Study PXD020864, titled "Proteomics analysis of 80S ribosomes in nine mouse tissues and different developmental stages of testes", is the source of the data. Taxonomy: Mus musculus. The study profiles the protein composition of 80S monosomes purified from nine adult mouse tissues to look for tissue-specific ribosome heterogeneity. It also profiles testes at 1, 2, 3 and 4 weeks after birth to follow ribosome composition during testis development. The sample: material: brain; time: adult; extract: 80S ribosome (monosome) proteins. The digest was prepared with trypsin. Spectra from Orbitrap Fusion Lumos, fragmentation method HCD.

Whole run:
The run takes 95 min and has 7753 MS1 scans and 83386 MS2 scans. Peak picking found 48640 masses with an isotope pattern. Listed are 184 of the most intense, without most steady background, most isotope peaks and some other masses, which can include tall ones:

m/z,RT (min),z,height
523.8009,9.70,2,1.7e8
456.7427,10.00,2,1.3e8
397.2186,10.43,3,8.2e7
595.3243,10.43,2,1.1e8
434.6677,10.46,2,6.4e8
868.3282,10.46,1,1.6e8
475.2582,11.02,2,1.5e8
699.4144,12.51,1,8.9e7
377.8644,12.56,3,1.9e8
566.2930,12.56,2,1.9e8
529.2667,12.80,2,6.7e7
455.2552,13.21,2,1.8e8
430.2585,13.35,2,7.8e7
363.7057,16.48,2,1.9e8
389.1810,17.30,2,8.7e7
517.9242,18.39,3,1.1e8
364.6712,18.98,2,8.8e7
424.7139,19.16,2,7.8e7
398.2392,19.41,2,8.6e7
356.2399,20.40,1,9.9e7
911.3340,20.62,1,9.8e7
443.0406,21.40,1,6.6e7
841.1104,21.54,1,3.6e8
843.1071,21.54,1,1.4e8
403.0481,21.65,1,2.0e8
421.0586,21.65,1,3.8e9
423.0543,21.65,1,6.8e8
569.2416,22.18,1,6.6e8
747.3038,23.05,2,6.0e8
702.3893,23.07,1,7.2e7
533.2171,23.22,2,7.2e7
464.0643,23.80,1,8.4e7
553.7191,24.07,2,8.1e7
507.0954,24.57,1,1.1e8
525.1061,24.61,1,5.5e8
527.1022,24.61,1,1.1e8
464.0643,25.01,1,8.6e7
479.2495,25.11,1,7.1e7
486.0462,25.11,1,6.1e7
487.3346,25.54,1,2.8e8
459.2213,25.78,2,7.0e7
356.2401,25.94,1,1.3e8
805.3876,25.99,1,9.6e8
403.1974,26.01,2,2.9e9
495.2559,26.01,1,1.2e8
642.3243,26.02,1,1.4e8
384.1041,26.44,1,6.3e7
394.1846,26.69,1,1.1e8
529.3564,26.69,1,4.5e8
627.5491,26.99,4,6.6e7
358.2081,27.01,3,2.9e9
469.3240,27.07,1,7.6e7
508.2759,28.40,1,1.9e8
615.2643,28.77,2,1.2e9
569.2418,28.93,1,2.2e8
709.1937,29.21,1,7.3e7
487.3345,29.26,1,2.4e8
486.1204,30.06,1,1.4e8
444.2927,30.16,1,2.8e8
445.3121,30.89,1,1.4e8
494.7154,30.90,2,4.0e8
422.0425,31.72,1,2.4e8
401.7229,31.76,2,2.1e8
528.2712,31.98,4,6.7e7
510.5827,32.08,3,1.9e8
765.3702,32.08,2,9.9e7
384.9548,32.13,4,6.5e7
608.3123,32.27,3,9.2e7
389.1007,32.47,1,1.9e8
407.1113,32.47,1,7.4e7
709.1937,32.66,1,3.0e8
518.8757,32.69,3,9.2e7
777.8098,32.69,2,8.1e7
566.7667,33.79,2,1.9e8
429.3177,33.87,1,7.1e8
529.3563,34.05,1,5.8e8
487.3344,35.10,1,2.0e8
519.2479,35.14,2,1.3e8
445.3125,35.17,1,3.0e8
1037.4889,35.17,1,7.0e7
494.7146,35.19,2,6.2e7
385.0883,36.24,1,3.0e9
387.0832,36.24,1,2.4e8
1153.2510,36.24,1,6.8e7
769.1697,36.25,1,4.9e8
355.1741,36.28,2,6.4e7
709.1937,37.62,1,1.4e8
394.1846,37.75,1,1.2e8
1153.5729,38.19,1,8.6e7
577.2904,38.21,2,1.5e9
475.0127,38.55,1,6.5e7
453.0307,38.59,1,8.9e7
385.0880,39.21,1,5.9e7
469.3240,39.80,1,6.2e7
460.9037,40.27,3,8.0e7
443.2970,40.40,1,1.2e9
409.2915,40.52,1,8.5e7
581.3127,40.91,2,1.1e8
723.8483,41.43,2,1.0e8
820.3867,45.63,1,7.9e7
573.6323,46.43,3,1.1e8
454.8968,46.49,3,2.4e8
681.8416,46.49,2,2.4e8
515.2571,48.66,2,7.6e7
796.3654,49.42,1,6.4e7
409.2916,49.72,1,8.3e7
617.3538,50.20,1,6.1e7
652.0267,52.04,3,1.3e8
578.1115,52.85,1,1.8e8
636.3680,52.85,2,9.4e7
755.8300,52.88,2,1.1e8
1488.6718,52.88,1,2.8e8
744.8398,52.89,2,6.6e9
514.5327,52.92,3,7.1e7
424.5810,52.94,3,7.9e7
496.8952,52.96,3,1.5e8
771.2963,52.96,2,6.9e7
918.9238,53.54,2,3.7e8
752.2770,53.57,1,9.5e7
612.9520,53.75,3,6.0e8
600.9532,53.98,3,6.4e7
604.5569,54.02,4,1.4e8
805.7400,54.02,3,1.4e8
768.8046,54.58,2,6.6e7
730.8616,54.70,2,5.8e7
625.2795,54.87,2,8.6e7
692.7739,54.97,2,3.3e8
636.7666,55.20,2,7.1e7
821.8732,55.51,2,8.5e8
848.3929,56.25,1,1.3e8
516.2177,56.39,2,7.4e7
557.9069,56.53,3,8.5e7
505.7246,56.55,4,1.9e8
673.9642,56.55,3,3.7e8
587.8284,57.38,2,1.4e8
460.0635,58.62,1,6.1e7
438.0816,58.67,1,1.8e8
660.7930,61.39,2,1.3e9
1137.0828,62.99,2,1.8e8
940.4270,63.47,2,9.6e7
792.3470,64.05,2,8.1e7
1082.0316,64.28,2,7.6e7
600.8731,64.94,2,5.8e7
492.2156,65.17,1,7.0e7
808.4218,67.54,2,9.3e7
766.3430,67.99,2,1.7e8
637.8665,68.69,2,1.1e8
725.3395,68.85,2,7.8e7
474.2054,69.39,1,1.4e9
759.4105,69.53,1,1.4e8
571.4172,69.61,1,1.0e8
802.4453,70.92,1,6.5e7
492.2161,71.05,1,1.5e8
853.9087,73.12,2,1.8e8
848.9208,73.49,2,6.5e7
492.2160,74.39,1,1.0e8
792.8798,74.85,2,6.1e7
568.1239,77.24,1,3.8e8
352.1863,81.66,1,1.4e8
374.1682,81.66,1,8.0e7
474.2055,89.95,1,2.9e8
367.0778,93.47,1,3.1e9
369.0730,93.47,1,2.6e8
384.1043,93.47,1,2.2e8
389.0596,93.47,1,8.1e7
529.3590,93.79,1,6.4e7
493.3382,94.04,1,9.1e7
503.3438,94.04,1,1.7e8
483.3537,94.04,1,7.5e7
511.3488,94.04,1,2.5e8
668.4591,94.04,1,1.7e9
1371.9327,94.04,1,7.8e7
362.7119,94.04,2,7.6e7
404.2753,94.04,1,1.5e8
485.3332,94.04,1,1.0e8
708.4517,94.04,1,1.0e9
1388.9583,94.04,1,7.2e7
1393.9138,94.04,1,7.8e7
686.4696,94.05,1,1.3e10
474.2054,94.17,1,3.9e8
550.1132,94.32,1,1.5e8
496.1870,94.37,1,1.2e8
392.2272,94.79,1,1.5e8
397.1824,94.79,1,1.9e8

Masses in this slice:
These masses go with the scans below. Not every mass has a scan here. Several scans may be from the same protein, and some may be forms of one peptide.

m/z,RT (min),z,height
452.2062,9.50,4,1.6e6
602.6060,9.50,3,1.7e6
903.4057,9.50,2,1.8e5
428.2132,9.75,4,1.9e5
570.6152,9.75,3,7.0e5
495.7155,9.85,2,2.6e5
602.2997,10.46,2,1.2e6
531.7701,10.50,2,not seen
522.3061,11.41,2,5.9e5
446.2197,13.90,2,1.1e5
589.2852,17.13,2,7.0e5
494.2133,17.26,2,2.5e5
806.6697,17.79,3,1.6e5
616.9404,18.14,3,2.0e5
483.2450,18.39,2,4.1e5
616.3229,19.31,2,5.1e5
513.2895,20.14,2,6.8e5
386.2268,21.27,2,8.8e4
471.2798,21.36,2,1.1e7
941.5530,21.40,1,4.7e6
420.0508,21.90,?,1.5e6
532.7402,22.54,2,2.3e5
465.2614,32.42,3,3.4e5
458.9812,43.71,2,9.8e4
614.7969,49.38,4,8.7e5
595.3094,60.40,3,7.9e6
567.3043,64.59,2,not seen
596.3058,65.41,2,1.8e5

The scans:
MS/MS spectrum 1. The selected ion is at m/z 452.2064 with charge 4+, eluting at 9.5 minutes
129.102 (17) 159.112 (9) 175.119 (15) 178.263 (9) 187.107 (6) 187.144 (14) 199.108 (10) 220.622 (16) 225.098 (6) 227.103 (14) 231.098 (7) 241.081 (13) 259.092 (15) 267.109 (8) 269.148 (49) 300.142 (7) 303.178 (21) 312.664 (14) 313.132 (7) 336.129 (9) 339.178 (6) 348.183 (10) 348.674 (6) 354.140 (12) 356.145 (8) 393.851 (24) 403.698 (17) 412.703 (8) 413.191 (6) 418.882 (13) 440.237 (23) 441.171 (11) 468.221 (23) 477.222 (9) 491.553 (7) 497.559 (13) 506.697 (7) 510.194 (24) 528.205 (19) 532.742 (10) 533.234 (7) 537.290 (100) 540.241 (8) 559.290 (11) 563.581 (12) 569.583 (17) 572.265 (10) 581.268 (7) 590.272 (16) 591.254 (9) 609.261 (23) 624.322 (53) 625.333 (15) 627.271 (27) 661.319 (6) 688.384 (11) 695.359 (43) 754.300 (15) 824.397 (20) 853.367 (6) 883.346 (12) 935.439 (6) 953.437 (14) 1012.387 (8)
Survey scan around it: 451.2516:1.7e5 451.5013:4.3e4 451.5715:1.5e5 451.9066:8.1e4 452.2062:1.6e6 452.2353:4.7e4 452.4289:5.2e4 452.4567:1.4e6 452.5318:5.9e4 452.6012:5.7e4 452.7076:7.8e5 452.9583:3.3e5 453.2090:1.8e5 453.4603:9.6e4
Marked peaks:
175.119  y1 +R
303.178  y2 +Q
440.237  y3 +H
220.622  y3++
537.290  y4 +P
269.148  y4++
624.322  y5 +S
312.664  y5++
695.359  y6 +A
348.183  y6++
824.397  y7 +E
412.703  y7++
953.437  y8 +E
477.222  y8++
590.272  y10++ +PE
393.851  y10+++
497.559  y13+++ +HSS
569.583  y15+++ +SE
187.107  b2 +VS
540.241  b5 +EHS
627.271  b6 +S
853.367  b8 +PE
339.178  y6-H2O++
403.698  y7-H2O++
935.439  y8-H2O
468.221  y8-H2O++
532.742  y9-H2O++
533.234  y9-NH3++
581.268  y10-H2O++
609.261  b6-H2O
159.112  a2
199.108  internal-PE-CO
225.098  internal-HS
227.103  internal-PE
231.098  internal-EE-CO
241.081  internal-EE-H2O
259.092  internal-EE
267.109  internal-EH
336.129  internal-SEH-H2O
354.140  internal-SEH
356.145  internal-PEE
441.171  internal-SEHS
Peptide: VSEHSSPEEEASPHQR
How sure: very high, 99%
Protein: Protein phosphatase 1 regulatory subunit 1B (Ppp1r1b, Q60829)

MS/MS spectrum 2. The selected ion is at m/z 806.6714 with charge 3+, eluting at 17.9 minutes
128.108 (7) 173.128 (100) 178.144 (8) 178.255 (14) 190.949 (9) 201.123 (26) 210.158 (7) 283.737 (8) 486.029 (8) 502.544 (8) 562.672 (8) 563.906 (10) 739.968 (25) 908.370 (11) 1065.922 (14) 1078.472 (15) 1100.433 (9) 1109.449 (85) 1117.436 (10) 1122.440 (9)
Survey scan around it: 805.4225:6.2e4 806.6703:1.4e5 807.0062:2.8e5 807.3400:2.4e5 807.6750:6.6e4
Marked peaks:
1078.472  y9
908.370  y15++
1065.922  y18++ +GEE
1109.449  y19++ +S
201.123  b2 +TV
1100.433  y19-H2O++
173.128  a2
Peptide: TVSGEESHC(+57.02)ESHDLETESEQK
How sure: low, 60%
Protein: Ankyrin-2 (Ank2, Q8C8R3), if the peptide is right

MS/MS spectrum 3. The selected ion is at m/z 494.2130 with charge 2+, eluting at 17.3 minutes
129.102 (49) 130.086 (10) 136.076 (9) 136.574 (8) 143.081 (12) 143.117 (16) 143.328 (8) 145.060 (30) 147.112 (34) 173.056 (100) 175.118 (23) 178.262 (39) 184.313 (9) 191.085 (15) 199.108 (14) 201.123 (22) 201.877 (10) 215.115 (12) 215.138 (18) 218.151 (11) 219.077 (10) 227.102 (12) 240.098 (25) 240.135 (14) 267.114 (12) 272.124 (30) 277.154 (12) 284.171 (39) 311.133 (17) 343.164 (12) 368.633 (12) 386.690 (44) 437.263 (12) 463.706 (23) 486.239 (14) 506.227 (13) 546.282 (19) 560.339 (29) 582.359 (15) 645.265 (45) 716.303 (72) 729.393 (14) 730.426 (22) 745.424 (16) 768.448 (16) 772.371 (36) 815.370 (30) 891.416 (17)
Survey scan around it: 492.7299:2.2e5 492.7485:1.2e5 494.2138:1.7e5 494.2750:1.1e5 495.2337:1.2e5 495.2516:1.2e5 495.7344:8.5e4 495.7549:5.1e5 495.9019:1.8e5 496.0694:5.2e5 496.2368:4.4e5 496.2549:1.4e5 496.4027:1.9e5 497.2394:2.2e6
Marked peaks:
147.112  y1 +K
284.171  y2 +H
645.265  y5 +MDD
716.303  y6 +A
815.370  y7 +V
173.056  b1 +(+43.01)-E
272.124  b2 +V
343.164  b3 +A
129.102  y1-H2O
130.086  y1-NH3
145.060  a1
Peptide: (+43.01)-EVAMDDHK
How sure: high, 90%
Protein: Sodium/potassium-transporting ATPase subunit alpha-2 (Atp1a2, Q6PIE5)

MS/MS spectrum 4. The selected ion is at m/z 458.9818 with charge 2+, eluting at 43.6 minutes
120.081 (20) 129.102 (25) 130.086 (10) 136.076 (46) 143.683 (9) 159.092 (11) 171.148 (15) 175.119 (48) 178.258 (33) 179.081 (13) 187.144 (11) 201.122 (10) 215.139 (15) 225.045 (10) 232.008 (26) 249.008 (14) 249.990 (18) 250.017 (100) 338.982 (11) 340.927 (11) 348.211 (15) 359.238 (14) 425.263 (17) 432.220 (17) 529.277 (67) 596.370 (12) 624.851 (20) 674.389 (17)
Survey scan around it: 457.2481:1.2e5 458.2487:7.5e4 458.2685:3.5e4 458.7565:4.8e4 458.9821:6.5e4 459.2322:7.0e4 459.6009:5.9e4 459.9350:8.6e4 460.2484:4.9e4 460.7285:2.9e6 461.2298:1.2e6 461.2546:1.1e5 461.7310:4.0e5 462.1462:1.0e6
Marked peaks: no ion series assigned
Peptide: no peptide assigned

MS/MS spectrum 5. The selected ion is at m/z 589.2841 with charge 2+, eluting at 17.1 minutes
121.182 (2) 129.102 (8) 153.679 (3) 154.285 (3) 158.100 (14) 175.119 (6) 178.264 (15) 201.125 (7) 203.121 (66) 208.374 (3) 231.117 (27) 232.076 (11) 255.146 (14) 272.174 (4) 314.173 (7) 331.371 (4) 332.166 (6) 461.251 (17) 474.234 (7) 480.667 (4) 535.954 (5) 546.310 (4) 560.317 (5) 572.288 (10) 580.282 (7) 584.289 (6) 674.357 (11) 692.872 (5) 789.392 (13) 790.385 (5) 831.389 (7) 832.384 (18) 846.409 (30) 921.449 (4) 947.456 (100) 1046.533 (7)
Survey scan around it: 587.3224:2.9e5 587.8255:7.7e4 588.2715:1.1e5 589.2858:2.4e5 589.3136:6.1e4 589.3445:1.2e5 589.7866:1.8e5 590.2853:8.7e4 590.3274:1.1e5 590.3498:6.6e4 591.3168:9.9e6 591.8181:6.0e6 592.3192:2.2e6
Marked peaks:
175.119  y1 +R
461.251  y4 +NTA
560.317  y5 +V
674.357  y6 +N
789.392  y7 +D
846.409  y8 +G
947.456  y9 +T
474.234  y9++
1046.533  y10 +V
231.117  b2 +MV
332.166  b3 +T
203.121  a2
580.282  precursor-H2O++
201.125  internal-VT
Peptide: MVTGDNVNTAR
How sure: very high, 99%
Protein: Plasma membrane calcium-transporting ATPase 4 (Atp2b4, Q6Q477)

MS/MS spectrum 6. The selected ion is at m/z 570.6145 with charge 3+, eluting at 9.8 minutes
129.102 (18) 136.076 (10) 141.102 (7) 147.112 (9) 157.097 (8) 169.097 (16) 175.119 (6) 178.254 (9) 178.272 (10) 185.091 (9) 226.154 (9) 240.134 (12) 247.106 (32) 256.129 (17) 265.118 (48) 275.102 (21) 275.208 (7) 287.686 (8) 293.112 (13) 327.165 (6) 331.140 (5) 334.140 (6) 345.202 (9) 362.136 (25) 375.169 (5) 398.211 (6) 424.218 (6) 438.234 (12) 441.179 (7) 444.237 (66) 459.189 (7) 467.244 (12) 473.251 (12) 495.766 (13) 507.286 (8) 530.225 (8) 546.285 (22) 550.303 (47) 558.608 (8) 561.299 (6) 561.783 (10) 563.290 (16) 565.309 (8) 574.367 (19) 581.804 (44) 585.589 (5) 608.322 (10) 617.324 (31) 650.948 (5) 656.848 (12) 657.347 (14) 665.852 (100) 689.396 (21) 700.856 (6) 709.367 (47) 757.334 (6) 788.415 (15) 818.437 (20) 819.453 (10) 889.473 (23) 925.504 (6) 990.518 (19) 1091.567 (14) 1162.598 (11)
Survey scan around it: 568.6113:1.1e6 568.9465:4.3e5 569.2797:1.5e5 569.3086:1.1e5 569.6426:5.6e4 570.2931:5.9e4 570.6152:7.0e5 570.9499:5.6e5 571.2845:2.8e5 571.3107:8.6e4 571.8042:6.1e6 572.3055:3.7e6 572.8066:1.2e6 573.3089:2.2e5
Marked peaks:
147.112  y1 +K
275.208  y2 +K
574.367  y6
287.686  y6++
689.396  y7 +N(+0.98)
345.202  y7++
818.437  y8 +E
889.473  y9 +A
990.518  y10 +T
495.766  y10++
1091.567  y11 +T
546.285  y11++
1162.598  y12 +A
581.804  y12++
617.324  y13++ +A
665.852  y14++ +P
444.237  y14+++
709.367  y15++ +S
293.112  b2 +EY
129.102  y1-H2O
608.322  y13-H2O++
656.848  y14-H2O++
657.347  y14-NH3++
700.856  y15-NH3++
275.102  b2-H2O
362.136  b3-H2O
459.189  b4-H2O
530.225  b5-H2O
265.118  a2
141.102  internal-PA-CO
157.097  internal-SP-CO
169.097  internal-PA
185.091  internal-SP
240.134  internal-PAA
256.129  internal-SPA
327.165  internal-SPAA
136.076  Y immonium
Peptide: EYSPAATTAEN(+0.98)GGGKKK
How sure: very high, 99%
Protein: Sodium/potassium-transporting ATPase subunit alpha-2 (Atp1a2, Q6PIE5)

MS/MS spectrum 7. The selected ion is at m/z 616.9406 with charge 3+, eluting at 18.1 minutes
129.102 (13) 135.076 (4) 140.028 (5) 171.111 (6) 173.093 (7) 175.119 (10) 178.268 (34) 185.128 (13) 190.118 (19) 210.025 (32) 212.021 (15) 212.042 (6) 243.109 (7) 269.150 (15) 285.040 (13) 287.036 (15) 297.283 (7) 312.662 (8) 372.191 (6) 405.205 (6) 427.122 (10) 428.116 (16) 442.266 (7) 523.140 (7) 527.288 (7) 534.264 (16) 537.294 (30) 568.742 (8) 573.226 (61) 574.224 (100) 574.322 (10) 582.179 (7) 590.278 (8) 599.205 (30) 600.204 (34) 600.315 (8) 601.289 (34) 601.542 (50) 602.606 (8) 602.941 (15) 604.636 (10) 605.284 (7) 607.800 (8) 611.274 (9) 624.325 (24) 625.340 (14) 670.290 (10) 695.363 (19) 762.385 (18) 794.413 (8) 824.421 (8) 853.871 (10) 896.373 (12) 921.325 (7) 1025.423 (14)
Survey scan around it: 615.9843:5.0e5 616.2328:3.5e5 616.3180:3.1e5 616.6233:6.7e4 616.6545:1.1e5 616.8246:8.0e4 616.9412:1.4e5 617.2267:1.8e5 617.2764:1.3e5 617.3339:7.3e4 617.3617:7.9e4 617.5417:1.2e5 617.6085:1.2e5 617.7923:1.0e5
Relative to scan 1, the neutral mass is about 43.00 Da heavier. The peaks in common include scan 1's y1, y4, y4++, y5, y5++, y6 and y10++. Moved by the same mass: scan 1's b6 to 670.290, b8 to 896.373.
Marked peaks:
175.119  y1 +R
537.294  y4 +PHQ
269.150  y4++
624.325  y5 +S
312.662  y5++
695.363  y6 +A
824.421  y7 +E
590.278  y10++ +PEE
853.871  y15++
670.290  b6
896.373  b8 +PE
1025.423  b9 +E
568.742  b10-H2O++
611.274  precursor-NH3+++
Peptide: (+43.01)-VSEHSSPEEEASPHQR
How sure: moderate, 80%
Protein: Protein phosphatase 1 regulatory subunit 1B (Ppp1r1b, Q60829), if the peptide is right

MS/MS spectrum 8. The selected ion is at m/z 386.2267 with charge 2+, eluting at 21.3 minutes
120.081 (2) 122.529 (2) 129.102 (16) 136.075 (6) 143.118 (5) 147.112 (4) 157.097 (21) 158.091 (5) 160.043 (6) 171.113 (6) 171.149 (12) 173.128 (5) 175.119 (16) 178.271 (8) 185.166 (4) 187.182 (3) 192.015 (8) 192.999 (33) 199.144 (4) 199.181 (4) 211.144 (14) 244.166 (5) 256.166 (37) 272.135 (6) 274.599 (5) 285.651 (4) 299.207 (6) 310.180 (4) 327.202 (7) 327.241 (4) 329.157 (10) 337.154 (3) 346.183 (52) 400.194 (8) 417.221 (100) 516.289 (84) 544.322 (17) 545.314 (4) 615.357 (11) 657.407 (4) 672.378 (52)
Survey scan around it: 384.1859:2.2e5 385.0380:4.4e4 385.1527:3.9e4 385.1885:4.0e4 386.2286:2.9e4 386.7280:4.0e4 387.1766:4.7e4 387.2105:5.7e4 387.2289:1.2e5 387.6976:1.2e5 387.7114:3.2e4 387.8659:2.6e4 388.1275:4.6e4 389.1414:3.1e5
Marked peaks:
175.119  y1 +R
346.183  y4 +GGG
417.221  y5 +A
516.289  y6 +V
615.357  y7 +V
672.378  y8 +G
157.097  b2 +VG
256.166  b3 +V
158.091  y1-NH3
272.135  y3-NH3
329.157  y4-NH3
400.194  y5-NH3
129.102  a2
143.118  internal-VA-CO
171.113  internal-VA
171.149  internal-VV-CO
199.144  internal-VV
327.202  internal-GVVA
Peptide: VGVVAGGGR
How sure: very high, 99%
Protein: Large ribosomal subunit protein uL2 (Rpl8, P62918)

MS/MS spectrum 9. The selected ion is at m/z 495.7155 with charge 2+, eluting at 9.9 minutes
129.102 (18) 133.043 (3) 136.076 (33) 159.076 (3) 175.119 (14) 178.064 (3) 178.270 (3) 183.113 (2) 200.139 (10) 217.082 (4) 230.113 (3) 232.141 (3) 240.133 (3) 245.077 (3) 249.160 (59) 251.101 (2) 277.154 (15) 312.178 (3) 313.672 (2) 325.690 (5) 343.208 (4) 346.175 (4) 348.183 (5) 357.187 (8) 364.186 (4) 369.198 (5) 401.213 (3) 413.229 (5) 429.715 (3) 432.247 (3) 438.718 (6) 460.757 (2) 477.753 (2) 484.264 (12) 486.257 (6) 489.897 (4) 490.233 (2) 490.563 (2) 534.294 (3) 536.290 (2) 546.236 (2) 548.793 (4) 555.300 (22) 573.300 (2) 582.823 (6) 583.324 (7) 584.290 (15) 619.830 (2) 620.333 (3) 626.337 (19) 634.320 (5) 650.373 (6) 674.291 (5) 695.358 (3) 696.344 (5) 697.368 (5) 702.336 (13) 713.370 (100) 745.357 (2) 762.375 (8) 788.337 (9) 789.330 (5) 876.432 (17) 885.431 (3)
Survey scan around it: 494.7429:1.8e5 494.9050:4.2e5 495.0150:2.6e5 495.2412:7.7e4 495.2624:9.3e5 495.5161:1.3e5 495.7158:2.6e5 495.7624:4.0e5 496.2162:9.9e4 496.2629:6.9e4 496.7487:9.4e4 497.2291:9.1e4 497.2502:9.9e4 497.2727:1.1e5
Marked peaks:
175.119  y1 +R
343.208  y3 +PA
702.336  y7
133.043  a1
Peptide: C(+57.02)QGGMNPAR
How sure: high, 90%
Protein: Sortilin (Sort1, Q6PHU5)
Likely interfering peptide: EREMQNLSQHGR [z=3] - y2 232.141, y3 369.198, b4 546.236, y5 584.290, b5 674.291, b6 788.337

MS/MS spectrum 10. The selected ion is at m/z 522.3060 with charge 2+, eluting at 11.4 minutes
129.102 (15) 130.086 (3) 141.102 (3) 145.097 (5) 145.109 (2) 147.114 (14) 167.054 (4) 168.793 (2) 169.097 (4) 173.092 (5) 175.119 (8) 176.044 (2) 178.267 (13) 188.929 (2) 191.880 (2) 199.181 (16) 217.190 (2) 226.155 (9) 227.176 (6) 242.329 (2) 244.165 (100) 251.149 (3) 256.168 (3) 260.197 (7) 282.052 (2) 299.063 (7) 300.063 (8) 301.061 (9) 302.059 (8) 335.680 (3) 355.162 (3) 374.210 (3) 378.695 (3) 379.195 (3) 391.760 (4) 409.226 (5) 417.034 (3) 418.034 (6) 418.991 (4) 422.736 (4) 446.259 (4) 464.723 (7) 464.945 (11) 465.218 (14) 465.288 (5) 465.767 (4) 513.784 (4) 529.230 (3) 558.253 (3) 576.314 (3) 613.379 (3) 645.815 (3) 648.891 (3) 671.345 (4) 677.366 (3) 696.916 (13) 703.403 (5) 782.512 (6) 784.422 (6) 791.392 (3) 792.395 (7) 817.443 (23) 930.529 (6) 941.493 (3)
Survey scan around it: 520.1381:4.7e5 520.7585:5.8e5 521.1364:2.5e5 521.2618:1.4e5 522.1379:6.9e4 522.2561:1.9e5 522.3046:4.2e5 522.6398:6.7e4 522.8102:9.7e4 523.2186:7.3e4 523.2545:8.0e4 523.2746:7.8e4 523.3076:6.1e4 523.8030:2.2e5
Marked peaks:
147.114  y1 +K
260.197  y2 +I
446.259  y4 +GE
703.403  y6 +KE
817.443  y7 +N
409.226  y7++
930.529  y8 +L
465.767  y8++
227.176  b2 +IL
784.422  b7
129.102  y1-H2O
130.086  y1-NH3
226.155  b4-H2O++
199.181  a2
Peptide: ILNKEGEIK
How sure: very high, 99%
Protein: Plasma membrane calcium-transporting ATPase 4 (Atp2b4, Q6Q477)

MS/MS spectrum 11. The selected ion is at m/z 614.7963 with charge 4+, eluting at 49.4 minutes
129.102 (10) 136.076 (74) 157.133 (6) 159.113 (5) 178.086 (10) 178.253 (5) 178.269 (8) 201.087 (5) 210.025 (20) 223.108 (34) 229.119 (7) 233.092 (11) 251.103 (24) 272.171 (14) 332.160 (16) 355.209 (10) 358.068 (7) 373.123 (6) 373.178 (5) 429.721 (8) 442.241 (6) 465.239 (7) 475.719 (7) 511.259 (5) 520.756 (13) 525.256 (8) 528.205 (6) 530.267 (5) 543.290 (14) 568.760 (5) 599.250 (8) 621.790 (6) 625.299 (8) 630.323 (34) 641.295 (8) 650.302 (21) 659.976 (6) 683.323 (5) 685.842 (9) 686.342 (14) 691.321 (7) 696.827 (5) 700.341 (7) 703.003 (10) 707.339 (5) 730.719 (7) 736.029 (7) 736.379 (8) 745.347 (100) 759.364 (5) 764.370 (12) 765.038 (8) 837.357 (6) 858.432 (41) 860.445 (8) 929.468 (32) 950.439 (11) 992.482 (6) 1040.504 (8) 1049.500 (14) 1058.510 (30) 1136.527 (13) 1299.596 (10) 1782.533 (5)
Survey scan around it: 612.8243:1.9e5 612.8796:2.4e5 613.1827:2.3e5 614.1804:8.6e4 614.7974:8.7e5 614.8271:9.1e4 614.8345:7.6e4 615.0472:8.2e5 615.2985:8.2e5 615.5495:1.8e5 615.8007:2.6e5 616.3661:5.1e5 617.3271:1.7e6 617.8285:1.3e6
Marked peaks:
355.209  y3 +HAK
442.241  y4 +S
543.290  y5 +T
630.323  y6 +S
745.347  y7 +D
373.178  y7++
858.432  y8 +L
429.721  y8++
929.468  y9 +A
465.239  y9++
1058.510  y10 +E
703.003  y20+++
736.029  y21+++ +V
765.038  y22+++ +S
251.103  b2 +YS
621.790  b11++
1299.596  b12 +G
650.302  b12++
129.102  y1-H2O
1040.504  y10-H2O
520.756  y10-H2O++
233.092  b2-H2O
332.160  b3-H2O
641.295  b12-H2O++
691.321  b13-NH3++
223.108  a2
201.087  internal-AE
229.119  internal-VE
136.076  Y immonium
Peptide: YSVLQQHAEADGVEALDSTSHAK
How sure: very high, 99%
Protein: Sortilin (Sort1, Q6PHU5)

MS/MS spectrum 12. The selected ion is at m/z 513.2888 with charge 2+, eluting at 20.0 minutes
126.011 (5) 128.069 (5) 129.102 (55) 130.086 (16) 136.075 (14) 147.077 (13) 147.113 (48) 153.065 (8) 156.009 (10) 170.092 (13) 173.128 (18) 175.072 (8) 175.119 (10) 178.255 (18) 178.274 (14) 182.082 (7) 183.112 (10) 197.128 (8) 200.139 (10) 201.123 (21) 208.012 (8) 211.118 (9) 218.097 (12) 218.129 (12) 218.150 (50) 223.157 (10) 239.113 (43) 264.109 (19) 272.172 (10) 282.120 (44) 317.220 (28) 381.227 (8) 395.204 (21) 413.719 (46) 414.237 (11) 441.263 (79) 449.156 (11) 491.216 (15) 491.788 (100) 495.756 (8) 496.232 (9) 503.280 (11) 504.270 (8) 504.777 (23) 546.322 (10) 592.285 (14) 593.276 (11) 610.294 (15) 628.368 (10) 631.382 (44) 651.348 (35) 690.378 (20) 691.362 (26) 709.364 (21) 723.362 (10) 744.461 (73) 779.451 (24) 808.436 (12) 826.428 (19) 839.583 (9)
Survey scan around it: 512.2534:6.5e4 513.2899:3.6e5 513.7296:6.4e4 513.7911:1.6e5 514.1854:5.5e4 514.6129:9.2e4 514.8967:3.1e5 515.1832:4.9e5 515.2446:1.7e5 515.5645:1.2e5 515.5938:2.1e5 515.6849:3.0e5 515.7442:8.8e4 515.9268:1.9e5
Marked peaks:
147.113  y1 +K
218.150  y2 +A
317.220  y3 +V
631.382  y6 +NTV
744.461  y7 +I
441.263  y8++ +H
282.120  b2 +(+43.01)-TH
395.204  b3 +I
610.294  b5 +NT
709.364  b6 +V
808.436  b7 +V
129.102  y1-H2O
130.086  y1-NH3
200.139  y2-H2O
201.123  y2-NH3
264.109  b2-H2O
592.285  b5-H2O
504.777  precursor-NH3++
414.237  internal-NTVV
Peptide: (+43.01)-THINTVVAK
How sure: high, 90%
Protein: Reticulon-1 (Rtn1, Q8K0T0)

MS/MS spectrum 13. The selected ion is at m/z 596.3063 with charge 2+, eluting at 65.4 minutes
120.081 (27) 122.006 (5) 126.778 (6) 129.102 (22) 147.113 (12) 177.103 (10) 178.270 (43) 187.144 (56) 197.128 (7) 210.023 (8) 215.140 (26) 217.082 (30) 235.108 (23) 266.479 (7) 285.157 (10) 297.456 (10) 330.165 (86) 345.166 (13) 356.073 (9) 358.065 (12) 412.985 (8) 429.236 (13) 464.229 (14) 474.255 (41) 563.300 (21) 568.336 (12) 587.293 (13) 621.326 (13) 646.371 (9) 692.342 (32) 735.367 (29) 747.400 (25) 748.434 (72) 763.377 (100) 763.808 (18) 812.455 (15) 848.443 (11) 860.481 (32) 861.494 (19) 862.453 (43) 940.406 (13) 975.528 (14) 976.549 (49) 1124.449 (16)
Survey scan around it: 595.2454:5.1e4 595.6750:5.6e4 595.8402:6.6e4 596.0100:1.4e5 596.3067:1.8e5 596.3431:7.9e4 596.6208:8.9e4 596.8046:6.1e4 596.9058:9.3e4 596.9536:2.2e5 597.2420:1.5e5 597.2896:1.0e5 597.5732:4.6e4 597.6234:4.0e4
Marked peaks:
464.229  y4
563.300  y5 +V
692.342  y6 +E
763.377  y7 +A
862.453  y8 +V
975.528  y9 +L
217.082  b2 +TD
330.165  b3 +L
429.236  b4 +V
587.293  precursor-H2O++
Peptide: TDLVAEVASMR
How sure: very high, 99%
Protein: Ankyrin-2 (Ank2, Q8C8R3)

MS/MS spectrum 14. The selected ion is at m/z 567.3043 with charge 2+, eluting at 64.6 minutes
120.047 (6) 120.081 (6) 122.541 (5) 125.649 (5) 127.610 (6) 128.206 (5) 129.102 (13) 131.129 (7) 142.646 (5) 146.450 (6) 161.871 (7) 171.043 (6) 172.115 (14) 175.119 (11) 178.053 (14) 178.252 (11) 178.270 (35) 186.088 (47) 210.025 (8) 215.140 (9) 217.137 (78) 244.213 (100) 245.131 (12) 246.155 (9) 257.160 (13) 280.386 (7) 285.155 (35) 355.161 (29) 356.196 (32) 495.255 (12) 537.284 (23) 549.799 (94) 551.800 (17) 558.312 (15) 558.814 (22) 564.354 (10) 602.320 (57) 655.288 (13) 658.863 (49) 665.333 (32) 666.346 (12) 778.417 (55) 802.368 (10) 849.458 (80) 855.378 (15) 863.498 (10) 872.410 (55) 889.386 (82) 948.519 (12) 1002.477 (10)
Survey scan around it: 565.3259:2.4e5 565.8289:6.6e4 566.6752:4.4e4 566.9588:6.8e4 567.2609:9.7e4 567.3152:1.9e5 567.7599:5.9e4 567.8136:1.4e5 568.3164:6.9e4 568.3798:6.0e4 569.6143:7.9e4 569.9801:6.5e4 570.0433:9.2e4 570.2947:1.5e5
Marked peaks:
175.119  y1 +R
537.284  y4 +SQF
665.333  y5 +Q
778.417  y6 +I
849.458  y7 +A
948.519  y8 +V
186.088  b2 +(+43.01)-AA
285.155  b3 +V
356.196  b4 +A
666.346  b7-H2O
257.160  a3
558.312  precursor-H2O++
120.081  F immonium
Peptide: (+43.01)-AAVAIQSQFR
How sure: high, 85%
Protein: Calmodulin regulator protein PCP4 (Pcp4, P63054)

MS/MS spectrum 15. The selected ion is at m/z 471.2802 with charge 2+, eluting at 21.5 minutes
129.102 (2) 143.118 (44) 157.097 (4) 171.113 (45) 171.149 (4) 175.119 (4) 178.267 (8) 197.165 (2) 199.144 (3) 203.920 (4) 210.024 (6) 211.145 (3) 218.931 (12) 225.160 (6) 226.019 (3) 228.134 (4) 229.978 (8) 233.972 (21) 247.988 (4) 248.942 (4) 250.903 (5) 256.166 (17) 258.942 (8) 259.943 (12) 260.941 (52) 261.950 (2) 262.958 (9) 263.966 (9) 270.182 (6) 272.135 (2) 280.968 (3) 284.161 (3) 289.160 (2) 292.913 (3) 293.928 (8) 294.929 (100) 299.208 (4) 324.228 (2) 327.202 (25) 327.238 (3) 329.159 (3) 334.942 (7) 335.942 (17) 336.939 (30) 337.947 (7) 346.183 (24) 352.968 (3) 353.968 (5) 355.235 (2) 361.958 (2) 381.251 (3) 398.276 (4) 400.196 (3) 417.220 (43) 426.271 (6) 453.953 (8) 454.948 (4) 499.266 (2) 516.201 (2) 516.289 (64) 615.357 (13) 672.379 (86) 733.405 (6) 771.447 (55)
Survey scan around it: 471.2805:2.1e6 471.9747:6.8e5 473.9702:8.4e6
Relative to scan 8, this peptide measures about 170.11 Da heavier. Shared peaks include scan 8's y1, y4, y5, y6, y7 and y8. Moved by the same mass: scan 8's b2 to 327.202 (b4 here), b3 to 426.271 (b5 here).
Marked peaks:
175.119  y1 +R
289.160  y3 +GG
346.183  y4 +G
417.220  y5 +A
516.289  y6 +V
615.357  y7 +V
672.379  y8 +G
771.447  y9 +V
171.113  b2 +AV
270.182  b3 +V
327.202  b4 +G
426.271  b5 +V
272.135  y3-NH3
329.159  y4-NH3
400.196  y5-NH3
499.266  y6-NH3
143.118  a2
299.208  a4
398.276  a5
129.102  internal-VG-CO
157.097  internal-VG
171.149  internal-VV-CO
199.144  internal-VV
228.134  internal-VAG
256.166  internal-VVG
355.235  internal-VVGV
Peptide: AVVGVVAGGGR
How sure: very high, 99%
Protein: Large ribosomal subunit protein uL2 (Rpl8, P62918)

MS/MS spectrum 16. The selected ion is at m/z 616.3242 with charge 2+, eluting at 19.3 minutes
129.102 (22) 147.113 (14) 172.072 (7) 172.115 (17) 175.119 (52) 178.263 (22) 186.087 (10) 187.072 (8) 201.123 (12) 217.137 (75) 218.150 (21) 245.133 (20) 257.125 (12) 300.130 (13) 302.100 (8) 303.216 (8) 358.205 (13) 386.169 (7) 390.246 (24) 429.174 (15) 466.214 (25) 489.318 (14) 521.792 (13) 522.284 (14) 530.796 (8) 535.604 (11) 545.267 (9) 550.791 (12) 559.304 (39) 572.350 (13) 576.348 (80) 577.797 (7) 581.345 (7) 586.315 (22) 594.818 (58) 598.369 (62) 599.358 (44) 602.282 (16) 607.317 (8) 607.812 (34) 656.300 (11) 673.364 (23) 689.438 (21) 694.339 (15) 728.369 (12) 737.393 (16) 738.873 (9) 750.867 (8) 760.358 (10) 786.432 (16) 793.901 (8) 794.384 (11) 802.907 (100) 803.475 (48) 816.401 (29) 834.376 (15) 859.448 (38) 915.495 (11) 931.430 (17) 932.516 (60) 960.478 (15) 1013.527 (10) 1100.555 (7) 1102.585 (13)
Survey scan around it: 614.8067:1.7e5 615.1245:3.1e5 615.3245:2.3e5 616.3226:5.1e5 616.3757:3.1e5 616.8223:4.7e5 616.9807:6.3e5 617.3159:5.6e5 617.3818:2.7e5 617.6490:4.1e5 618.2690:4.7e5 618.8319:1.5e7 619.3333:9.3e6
Marked peaks:
175.119  y1 +R
303.216  y2 +K
390.246  y3 +S
489.318  y4 +V
576.348  y5 +S
689.438  y6 +I
803.475  y7 +N
932.516  y8 +E
530.796  y9++ +Q
559.304  y10++ +G
172.072  b2 +(+43.01)-AG
300.130  b3 +Q
429.174  b4 +E
656.300  b6 +NI
915.495  y8-NH3
521.792  y9-H2O++
522.284  y9-NH3++
1100.555  y10-NH3
550.791  y10-NH3++
607.317  precursor-H2O++
607.812  precursor-NH3++
Peptide: (+43.01)-AGQENISVSKR
How sure: high, 90%
Protein: Sodium/potassium-transporting ATPase subunit alpha-2 (Atp1a2, Q6PIE5)

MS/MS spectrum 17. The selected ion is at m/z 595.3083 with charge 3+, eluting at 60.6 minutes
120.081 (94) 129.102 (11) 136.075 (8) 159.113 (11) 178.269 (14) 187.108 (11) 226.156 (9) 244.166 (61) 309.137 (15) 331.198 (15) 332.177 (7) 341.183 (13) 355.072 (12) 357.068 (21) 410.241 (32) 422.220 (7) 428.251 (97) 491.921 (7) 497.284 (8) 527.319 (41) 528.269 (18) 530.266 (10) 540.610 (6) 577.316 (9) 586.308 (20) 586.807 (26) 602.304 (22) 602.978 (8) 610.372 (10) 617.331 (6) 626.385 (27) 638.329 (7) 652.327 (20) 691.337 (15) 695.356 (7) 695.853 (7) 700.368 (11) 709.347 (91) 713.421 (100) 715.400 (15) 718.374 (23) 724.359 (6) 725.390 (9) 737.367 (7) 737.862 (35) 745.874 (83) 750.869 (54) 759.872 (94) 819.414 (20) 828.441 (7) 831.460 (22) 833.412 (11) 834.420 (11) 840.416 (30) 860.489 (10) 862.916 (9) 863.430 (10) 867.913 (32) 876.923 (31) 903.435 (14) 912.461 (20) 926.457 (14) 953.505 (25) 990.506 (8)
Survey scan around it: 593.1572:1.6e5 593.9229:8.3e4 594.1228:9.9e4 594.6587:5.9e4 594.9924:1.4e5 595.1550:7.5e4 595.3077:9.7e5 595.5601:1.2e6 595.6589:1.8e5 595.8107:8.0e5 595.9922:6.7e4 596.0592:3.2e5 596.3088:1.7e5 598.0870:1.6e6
Marked peaks:
497.284  y5
610.372  y6 +I
725.390  y7 +D
840.416  y8 +D
953.505  y9 +L
226.156  b2 +KP
530.266  b9++
819.414  b15++
129.102  y1-H2O
120.081  F immonium
Peptide: KPLNFAC(+57.02)LDDIGHGVK
How sure: high, 90%
Protein: ABI gene family member 3 (Abi3, Q8BYZ1)

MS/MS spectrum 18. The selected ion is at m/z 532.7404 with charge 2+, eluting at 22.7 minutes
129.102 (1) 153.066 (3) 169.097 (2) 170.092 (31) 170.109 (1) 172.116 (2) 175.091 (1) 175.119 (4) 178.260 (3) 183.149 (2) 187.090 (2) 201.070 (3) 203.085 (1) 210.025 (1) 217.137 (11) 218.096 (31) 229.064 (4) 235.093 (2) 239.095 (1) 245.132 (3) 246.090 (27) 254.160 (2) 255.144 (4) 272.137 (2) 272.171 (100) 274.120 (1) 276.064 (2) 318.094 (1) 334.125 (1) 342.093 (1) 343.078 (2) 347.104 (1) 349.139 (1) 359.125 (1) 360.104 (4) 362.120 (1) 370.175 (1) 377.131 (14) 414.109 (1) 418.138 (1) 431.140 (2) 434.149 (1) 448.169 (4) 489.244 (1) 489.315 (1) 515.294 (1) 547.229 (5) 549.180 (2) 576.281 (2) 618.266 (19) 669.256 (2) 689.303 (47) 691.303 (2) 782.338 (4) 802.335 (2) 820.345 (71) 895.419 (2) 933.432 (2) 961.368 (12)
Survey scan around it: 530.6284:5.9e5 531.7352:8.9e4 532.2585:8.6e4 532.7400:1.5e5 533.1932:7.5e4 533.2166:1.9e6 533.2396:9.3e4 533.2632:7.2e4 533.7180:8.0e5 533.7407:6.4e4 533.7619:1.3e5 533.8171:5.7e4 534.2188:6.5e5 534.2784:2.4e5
Marked peaks:
489.244  y5
576.281  y6 +S
691.303  y7 +D
820.345  y8 +E
933.432  y9 +I
245.132  b2 +MI
129.102  y1-H2O
802.335  y8-H2O
217.137  a2
Peptide: MIEDSGPGMK
How sure: very high, 99%
Protein: Vacuolar protein sorting-associated protein 45 (Vps45, P97390)
Likely interfering peptide: NMMAAC(+57.02)DPR [z=2] - y1 175.119, b2 246.090, y2 272.171, b3 377.131, b4 448.169, y4 547.229, y5 618.266, y6 689.303

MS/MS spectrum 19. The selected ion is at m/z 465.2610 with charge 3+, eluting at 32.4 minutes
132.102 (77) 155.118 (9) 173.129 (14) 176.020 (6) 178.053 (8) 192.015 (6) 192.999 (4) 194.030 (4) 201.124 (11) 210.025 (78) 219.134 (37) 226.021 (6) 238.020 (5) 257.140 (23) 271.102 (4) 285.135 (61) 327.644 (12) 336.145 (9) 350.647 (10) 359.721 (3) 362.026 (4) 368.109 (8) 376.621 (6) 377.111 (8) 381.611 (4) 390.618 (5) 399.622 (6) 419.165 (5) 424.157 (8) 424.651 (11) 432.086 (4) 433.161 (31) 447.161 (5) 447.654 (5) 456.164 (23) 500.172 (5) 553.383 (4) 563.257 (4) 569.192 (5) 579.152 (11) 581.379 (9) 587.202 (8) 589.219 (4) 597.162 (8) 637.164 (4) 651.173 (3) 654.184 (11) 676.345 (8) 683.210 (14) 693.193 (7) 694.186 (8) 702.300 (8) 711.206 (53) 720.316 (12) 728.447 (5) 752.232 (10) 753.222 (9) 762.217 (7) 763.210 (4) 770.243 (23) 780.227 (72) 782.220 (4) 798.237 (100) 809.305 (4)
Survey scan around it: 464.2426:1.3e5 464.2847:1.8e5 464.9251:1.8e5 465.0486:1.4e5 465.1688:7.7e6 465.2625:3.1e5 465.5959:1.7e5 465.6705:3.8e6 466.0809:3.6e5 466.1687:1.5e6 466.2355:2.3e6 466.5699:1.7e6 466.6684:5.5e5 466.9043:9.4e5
Marked peaks:
563.257  y4
676.345  y5 +L
581.379  b5
359.721  b6++ +H
553.383  a5
Peptide: RLTPLHLEMQR
How sure: high, 90%
Protein: Cell cycle and apoptosis regulator protein 2 (Ccar2, Q8VDP4)

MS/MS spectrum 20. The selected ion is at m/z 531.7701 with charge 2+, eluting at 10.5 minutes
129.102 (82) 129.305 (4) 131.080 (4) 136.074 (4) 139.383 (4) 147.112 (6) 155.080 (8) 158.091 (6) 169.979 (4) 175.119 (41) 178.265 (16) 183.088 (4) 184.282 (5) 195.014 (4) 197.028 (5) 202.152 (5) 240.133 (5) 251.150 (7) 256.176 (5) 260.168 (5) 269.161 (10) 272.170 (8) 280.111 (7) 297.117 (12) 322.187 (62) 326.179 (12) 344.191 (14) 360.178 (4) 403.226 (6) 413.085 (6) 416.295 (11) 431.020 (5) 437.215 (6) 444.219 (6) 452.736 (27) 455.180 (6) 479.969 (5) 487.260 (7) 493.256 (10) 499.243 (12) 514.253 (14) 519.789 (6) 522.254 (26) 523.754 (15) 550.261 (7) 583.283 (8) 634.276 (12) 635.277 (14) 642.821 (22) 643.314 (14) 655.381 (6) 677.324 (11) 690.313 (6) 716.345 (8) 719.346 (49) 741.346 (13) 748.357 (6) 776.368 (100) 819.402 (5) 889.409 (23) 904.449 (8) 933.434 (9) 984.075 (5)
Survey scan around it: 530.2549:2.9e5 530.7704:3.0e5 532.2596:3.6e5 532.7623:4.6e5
Marked peaks:
175.119  y1 +R
322.187  y2 +F
437.215  y3 +D
719.346  y6 +PGQ
360.178  y6++
776.368  y7 +G
452.736  y8++ +K
344.191  b4
741.346  b8
158.091  y1-NH3
444.219  y8-NH3++
269.161  b3-H2O
326.179  b4-H2O
131.080  a2
155.080  internal-GP
Peptide: GTKGPGQDFR
How sure: very high, 99%
Protein: Prostaglandin-H2 D-isomerase (Ptgds, O09114)

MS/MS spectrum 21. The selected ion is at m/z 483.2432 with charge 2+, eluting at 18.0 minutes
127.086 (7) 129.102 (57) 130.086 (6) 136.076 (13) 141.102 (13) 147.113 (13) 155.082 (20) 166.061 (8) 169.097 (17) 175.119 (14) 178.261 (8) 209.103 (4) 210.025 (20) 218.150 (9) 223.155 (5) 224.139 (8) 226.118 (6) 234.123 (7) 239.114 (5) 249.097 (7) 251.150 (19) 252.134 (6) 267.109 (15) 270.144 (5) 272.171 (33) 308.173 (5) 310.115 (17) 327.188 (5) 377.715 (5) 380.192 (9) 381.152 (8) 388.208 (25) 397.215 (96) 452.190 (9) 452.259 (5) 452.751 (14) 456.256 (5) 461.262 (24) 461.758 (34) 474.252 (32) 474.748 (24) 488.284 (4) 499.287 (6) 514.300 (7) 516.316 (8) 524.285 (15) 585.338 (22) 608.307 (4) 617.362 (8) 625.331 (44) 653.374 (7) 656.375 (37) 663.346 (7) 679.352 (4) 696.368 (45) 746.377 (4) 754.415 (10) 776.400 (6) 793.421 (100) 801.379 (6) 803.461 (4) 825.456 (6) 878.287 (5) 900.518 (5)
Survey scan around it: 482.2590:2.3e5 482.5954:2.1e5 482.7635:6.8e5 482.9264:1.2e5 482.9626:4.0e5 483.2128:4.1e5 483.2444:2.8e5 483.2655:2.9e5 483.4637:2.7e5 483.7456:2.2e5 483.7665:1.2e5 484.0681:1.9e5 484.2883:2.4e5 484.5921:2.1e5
Marked peaks:
175.119  y1 +R
272.171  y2 +P
514.300  y4 +LE
585.338  y5 +A
656.375  y6 +A
397.215  y7++ +H
310.115  b2 +(+43.01)-EH
381.152  b3 +A
452.190  b4 +A
776.400  y7-NH3
Peptide: (+43.01)-EHAALEPR
How sure: high, 85%
Protein: Aconitate hydratase, mitochondrial (Aco2, Q99KI0)

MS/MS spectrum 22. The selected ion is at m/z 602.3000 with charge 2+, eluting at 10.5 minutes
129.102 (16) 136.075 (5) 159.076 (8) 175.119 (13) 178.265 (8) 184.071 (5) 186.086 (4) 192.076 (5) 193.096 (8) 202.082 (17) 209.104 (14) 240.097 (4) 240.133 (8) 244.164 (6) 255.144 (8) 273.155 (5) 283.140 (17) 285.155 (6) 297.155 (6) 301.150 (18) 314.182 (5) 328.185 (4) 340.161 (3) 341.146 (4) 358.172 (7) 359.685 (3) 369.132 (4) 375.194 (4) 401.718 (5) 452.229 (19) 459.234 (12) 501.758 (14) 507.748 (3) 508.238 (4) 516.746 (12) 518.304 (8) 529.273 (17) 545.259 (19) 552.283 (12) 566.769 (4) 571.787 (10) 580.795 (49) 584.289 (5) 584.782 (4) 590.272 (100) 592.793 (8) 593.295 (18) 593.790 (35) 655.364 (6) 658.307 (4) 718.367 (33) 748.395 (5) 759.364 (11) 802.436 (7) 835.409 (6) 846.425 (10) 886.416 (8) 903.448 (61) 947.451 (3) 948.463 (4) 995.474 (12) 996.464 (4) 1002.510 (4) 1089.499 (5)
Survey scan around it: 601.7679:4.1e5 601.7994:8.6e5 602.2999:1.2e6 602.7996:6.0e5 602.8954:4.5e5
Marked peaks:
175.119  y1 +R
590.272  y5
718.367  y6 +K
359.685  y6++
846.425  y7 +Q
903.448  y8 +G
452.229  y8++
1002.510  y9 +V
501.758  y9++
552.283  y10++ +T
202.082  b2 +(+43.01)-GT
301.150  b3 +V
358.172  b4 +G
886.416  y8-NH3
184.071  b2-H2O
283.140  b3-H2O
340.161  b4-H2O
273.155  a3
593.295  precursor-H2O++
593.790  precursor-NH3++
186.086  internal-GQ
285.155  internal-VGQ
314.182  internal-GQK
Peptide: (+43.01)-GTVGQKPTC(+57.02)GR
How sure: moderate, 75%
Protein: Protein phosphatase 1 regulatory subunit 1B (Ppp1r1b, Q60829), if the peptide is right

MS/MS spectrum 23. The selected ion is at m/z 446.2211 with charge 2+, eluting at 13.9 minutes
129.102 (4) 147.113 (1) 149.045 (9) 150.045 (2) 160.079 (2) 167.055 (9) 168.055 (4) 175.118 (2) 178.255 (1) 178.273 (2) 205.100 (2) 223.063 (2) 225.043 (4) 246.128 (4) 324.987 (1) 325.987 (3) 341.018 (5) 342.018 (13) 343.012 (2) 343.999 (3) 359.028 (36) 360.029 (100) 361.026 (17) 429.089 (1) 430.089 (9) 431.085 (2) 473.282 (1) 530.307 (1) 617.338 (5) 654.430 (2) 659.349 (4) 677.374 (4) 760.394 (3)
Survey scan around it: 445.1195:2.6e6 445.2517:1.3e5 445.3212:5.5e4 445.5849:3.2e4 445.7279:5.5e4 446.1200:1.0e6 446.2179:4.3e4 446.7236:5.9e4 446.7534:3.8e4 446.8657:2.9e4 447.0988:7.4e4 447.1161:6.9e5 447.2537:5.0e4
Marked peaks:
175.118  y1 +R
473.282  y4 +NIA
659.349  y6 +GE
760.394  y7 +T
205.100  a2
Peptide: MTGENIAR
How sure: high, 90%
Protein: NIPA-like protein 3 (Nipal3, Q8BGN5)

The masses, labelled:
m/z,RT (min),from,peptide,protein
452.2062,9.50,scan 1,VSEHSSPEEEASPHQR,Ppp1r1b
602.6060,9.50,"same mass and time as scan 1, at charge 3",VSEHSSPEEEASPHQR,Ppp1r1b
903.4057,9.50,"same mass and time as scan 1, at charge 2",VSEHSSPEEEASPHQR,Ppp1r1b
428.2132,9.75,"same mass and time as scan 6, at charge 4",EYSPAATTAEN(+0.98)GGGKKK,Atp1a2
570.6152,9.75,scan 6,EYSPAATTAEN(+0.98)GGGKKK,Atp1a2
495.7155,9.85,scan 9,C(+57.02)QGGMNPAR,Sort1
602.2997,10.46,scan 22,(+43.01)-GTVGQKPTC(+57.02)GR (uncertain),"Ppp1r1b, if the peptide is right"
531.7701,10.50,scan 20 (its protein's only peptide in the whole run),GTKGPGQDFR,Ptgds (rests on one peptide)
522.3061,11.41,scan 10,ILNKEGEIK,Atp2b4
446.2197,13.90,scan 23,MTGENIAR,Nipal3
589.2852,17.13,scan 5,MVTGDNVNTAR,Atp2b4
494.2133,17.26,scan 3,(+43.01)-EVAMDDHK,Atp1a2
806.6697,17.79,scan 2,TVSGEESHC(+57.02)ESHDLETESEQK (uncertain),"Ank2, if the peptide is right"
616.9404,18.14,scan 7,(+43.01)-VSEHSSPEEEASPHQR (uncertain),"Ppp1r1b, if the peptide is right"
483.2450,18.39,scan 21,(+43.01)-EHAALEPR,Aco2
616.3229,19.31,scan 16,(+43.01)-AGQENISVSKR,Atp1a2
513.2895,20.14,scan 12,(+43.01)-THINTVVAK,Rtn1
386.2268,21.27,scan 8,VGVVAGGGR,Rpl8
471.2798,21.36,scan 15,AVVGVVAGGGR,Rpl8
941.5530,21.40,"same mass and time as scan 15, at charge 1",AVVGVVAGGGR,Rpl8
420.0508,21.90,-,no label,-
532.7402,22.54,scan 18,MIEDSGPGMK,Vps45
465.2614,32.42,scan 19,RLTPLHLEMQR,Ccar2
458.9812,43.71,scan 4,no label,-
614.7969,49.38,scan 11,YSVLQQHAEADGVEALDSTSHAK,Sort1
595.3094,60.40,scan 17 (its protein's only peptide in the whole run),KPLNFAC(+57.02)LDDIGHGVK,Abi3 (rests on one peptide)
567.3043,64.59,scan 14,(+43.01)-AAVAIQSQFR,Pcp4
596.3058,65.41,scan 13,TDLVAEVASMR,Ank2

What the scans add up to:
- Scans 3, 6 and 16: 3 peptides of Sodium/potassium-transporting ATPase subunit alpha-2 (Atp1a2, Q6PIE5). These scans cover residues 8-24, 36-43 and 433-443 of its 1020 residues.
- Scans 5 and 10: 2 peptides of Plasma membrane calcium-transporting ATPase 4 (Atp2b4, Q6Q477). These scans cover residues 605-613 and 695-705 of its 1205 residues.
- Scans 8 and 15: 2 peptides of Large ribosomal subunit protein uL2 (Rpl8, P62918). These scans cover residues 164-174 of its 257 residues.
- Scans 9 and 11: 2 peptides of Sortilin (Sort1, Q6PHU5). These scans cover residues 721-729 and 790-812 of its 825 residues.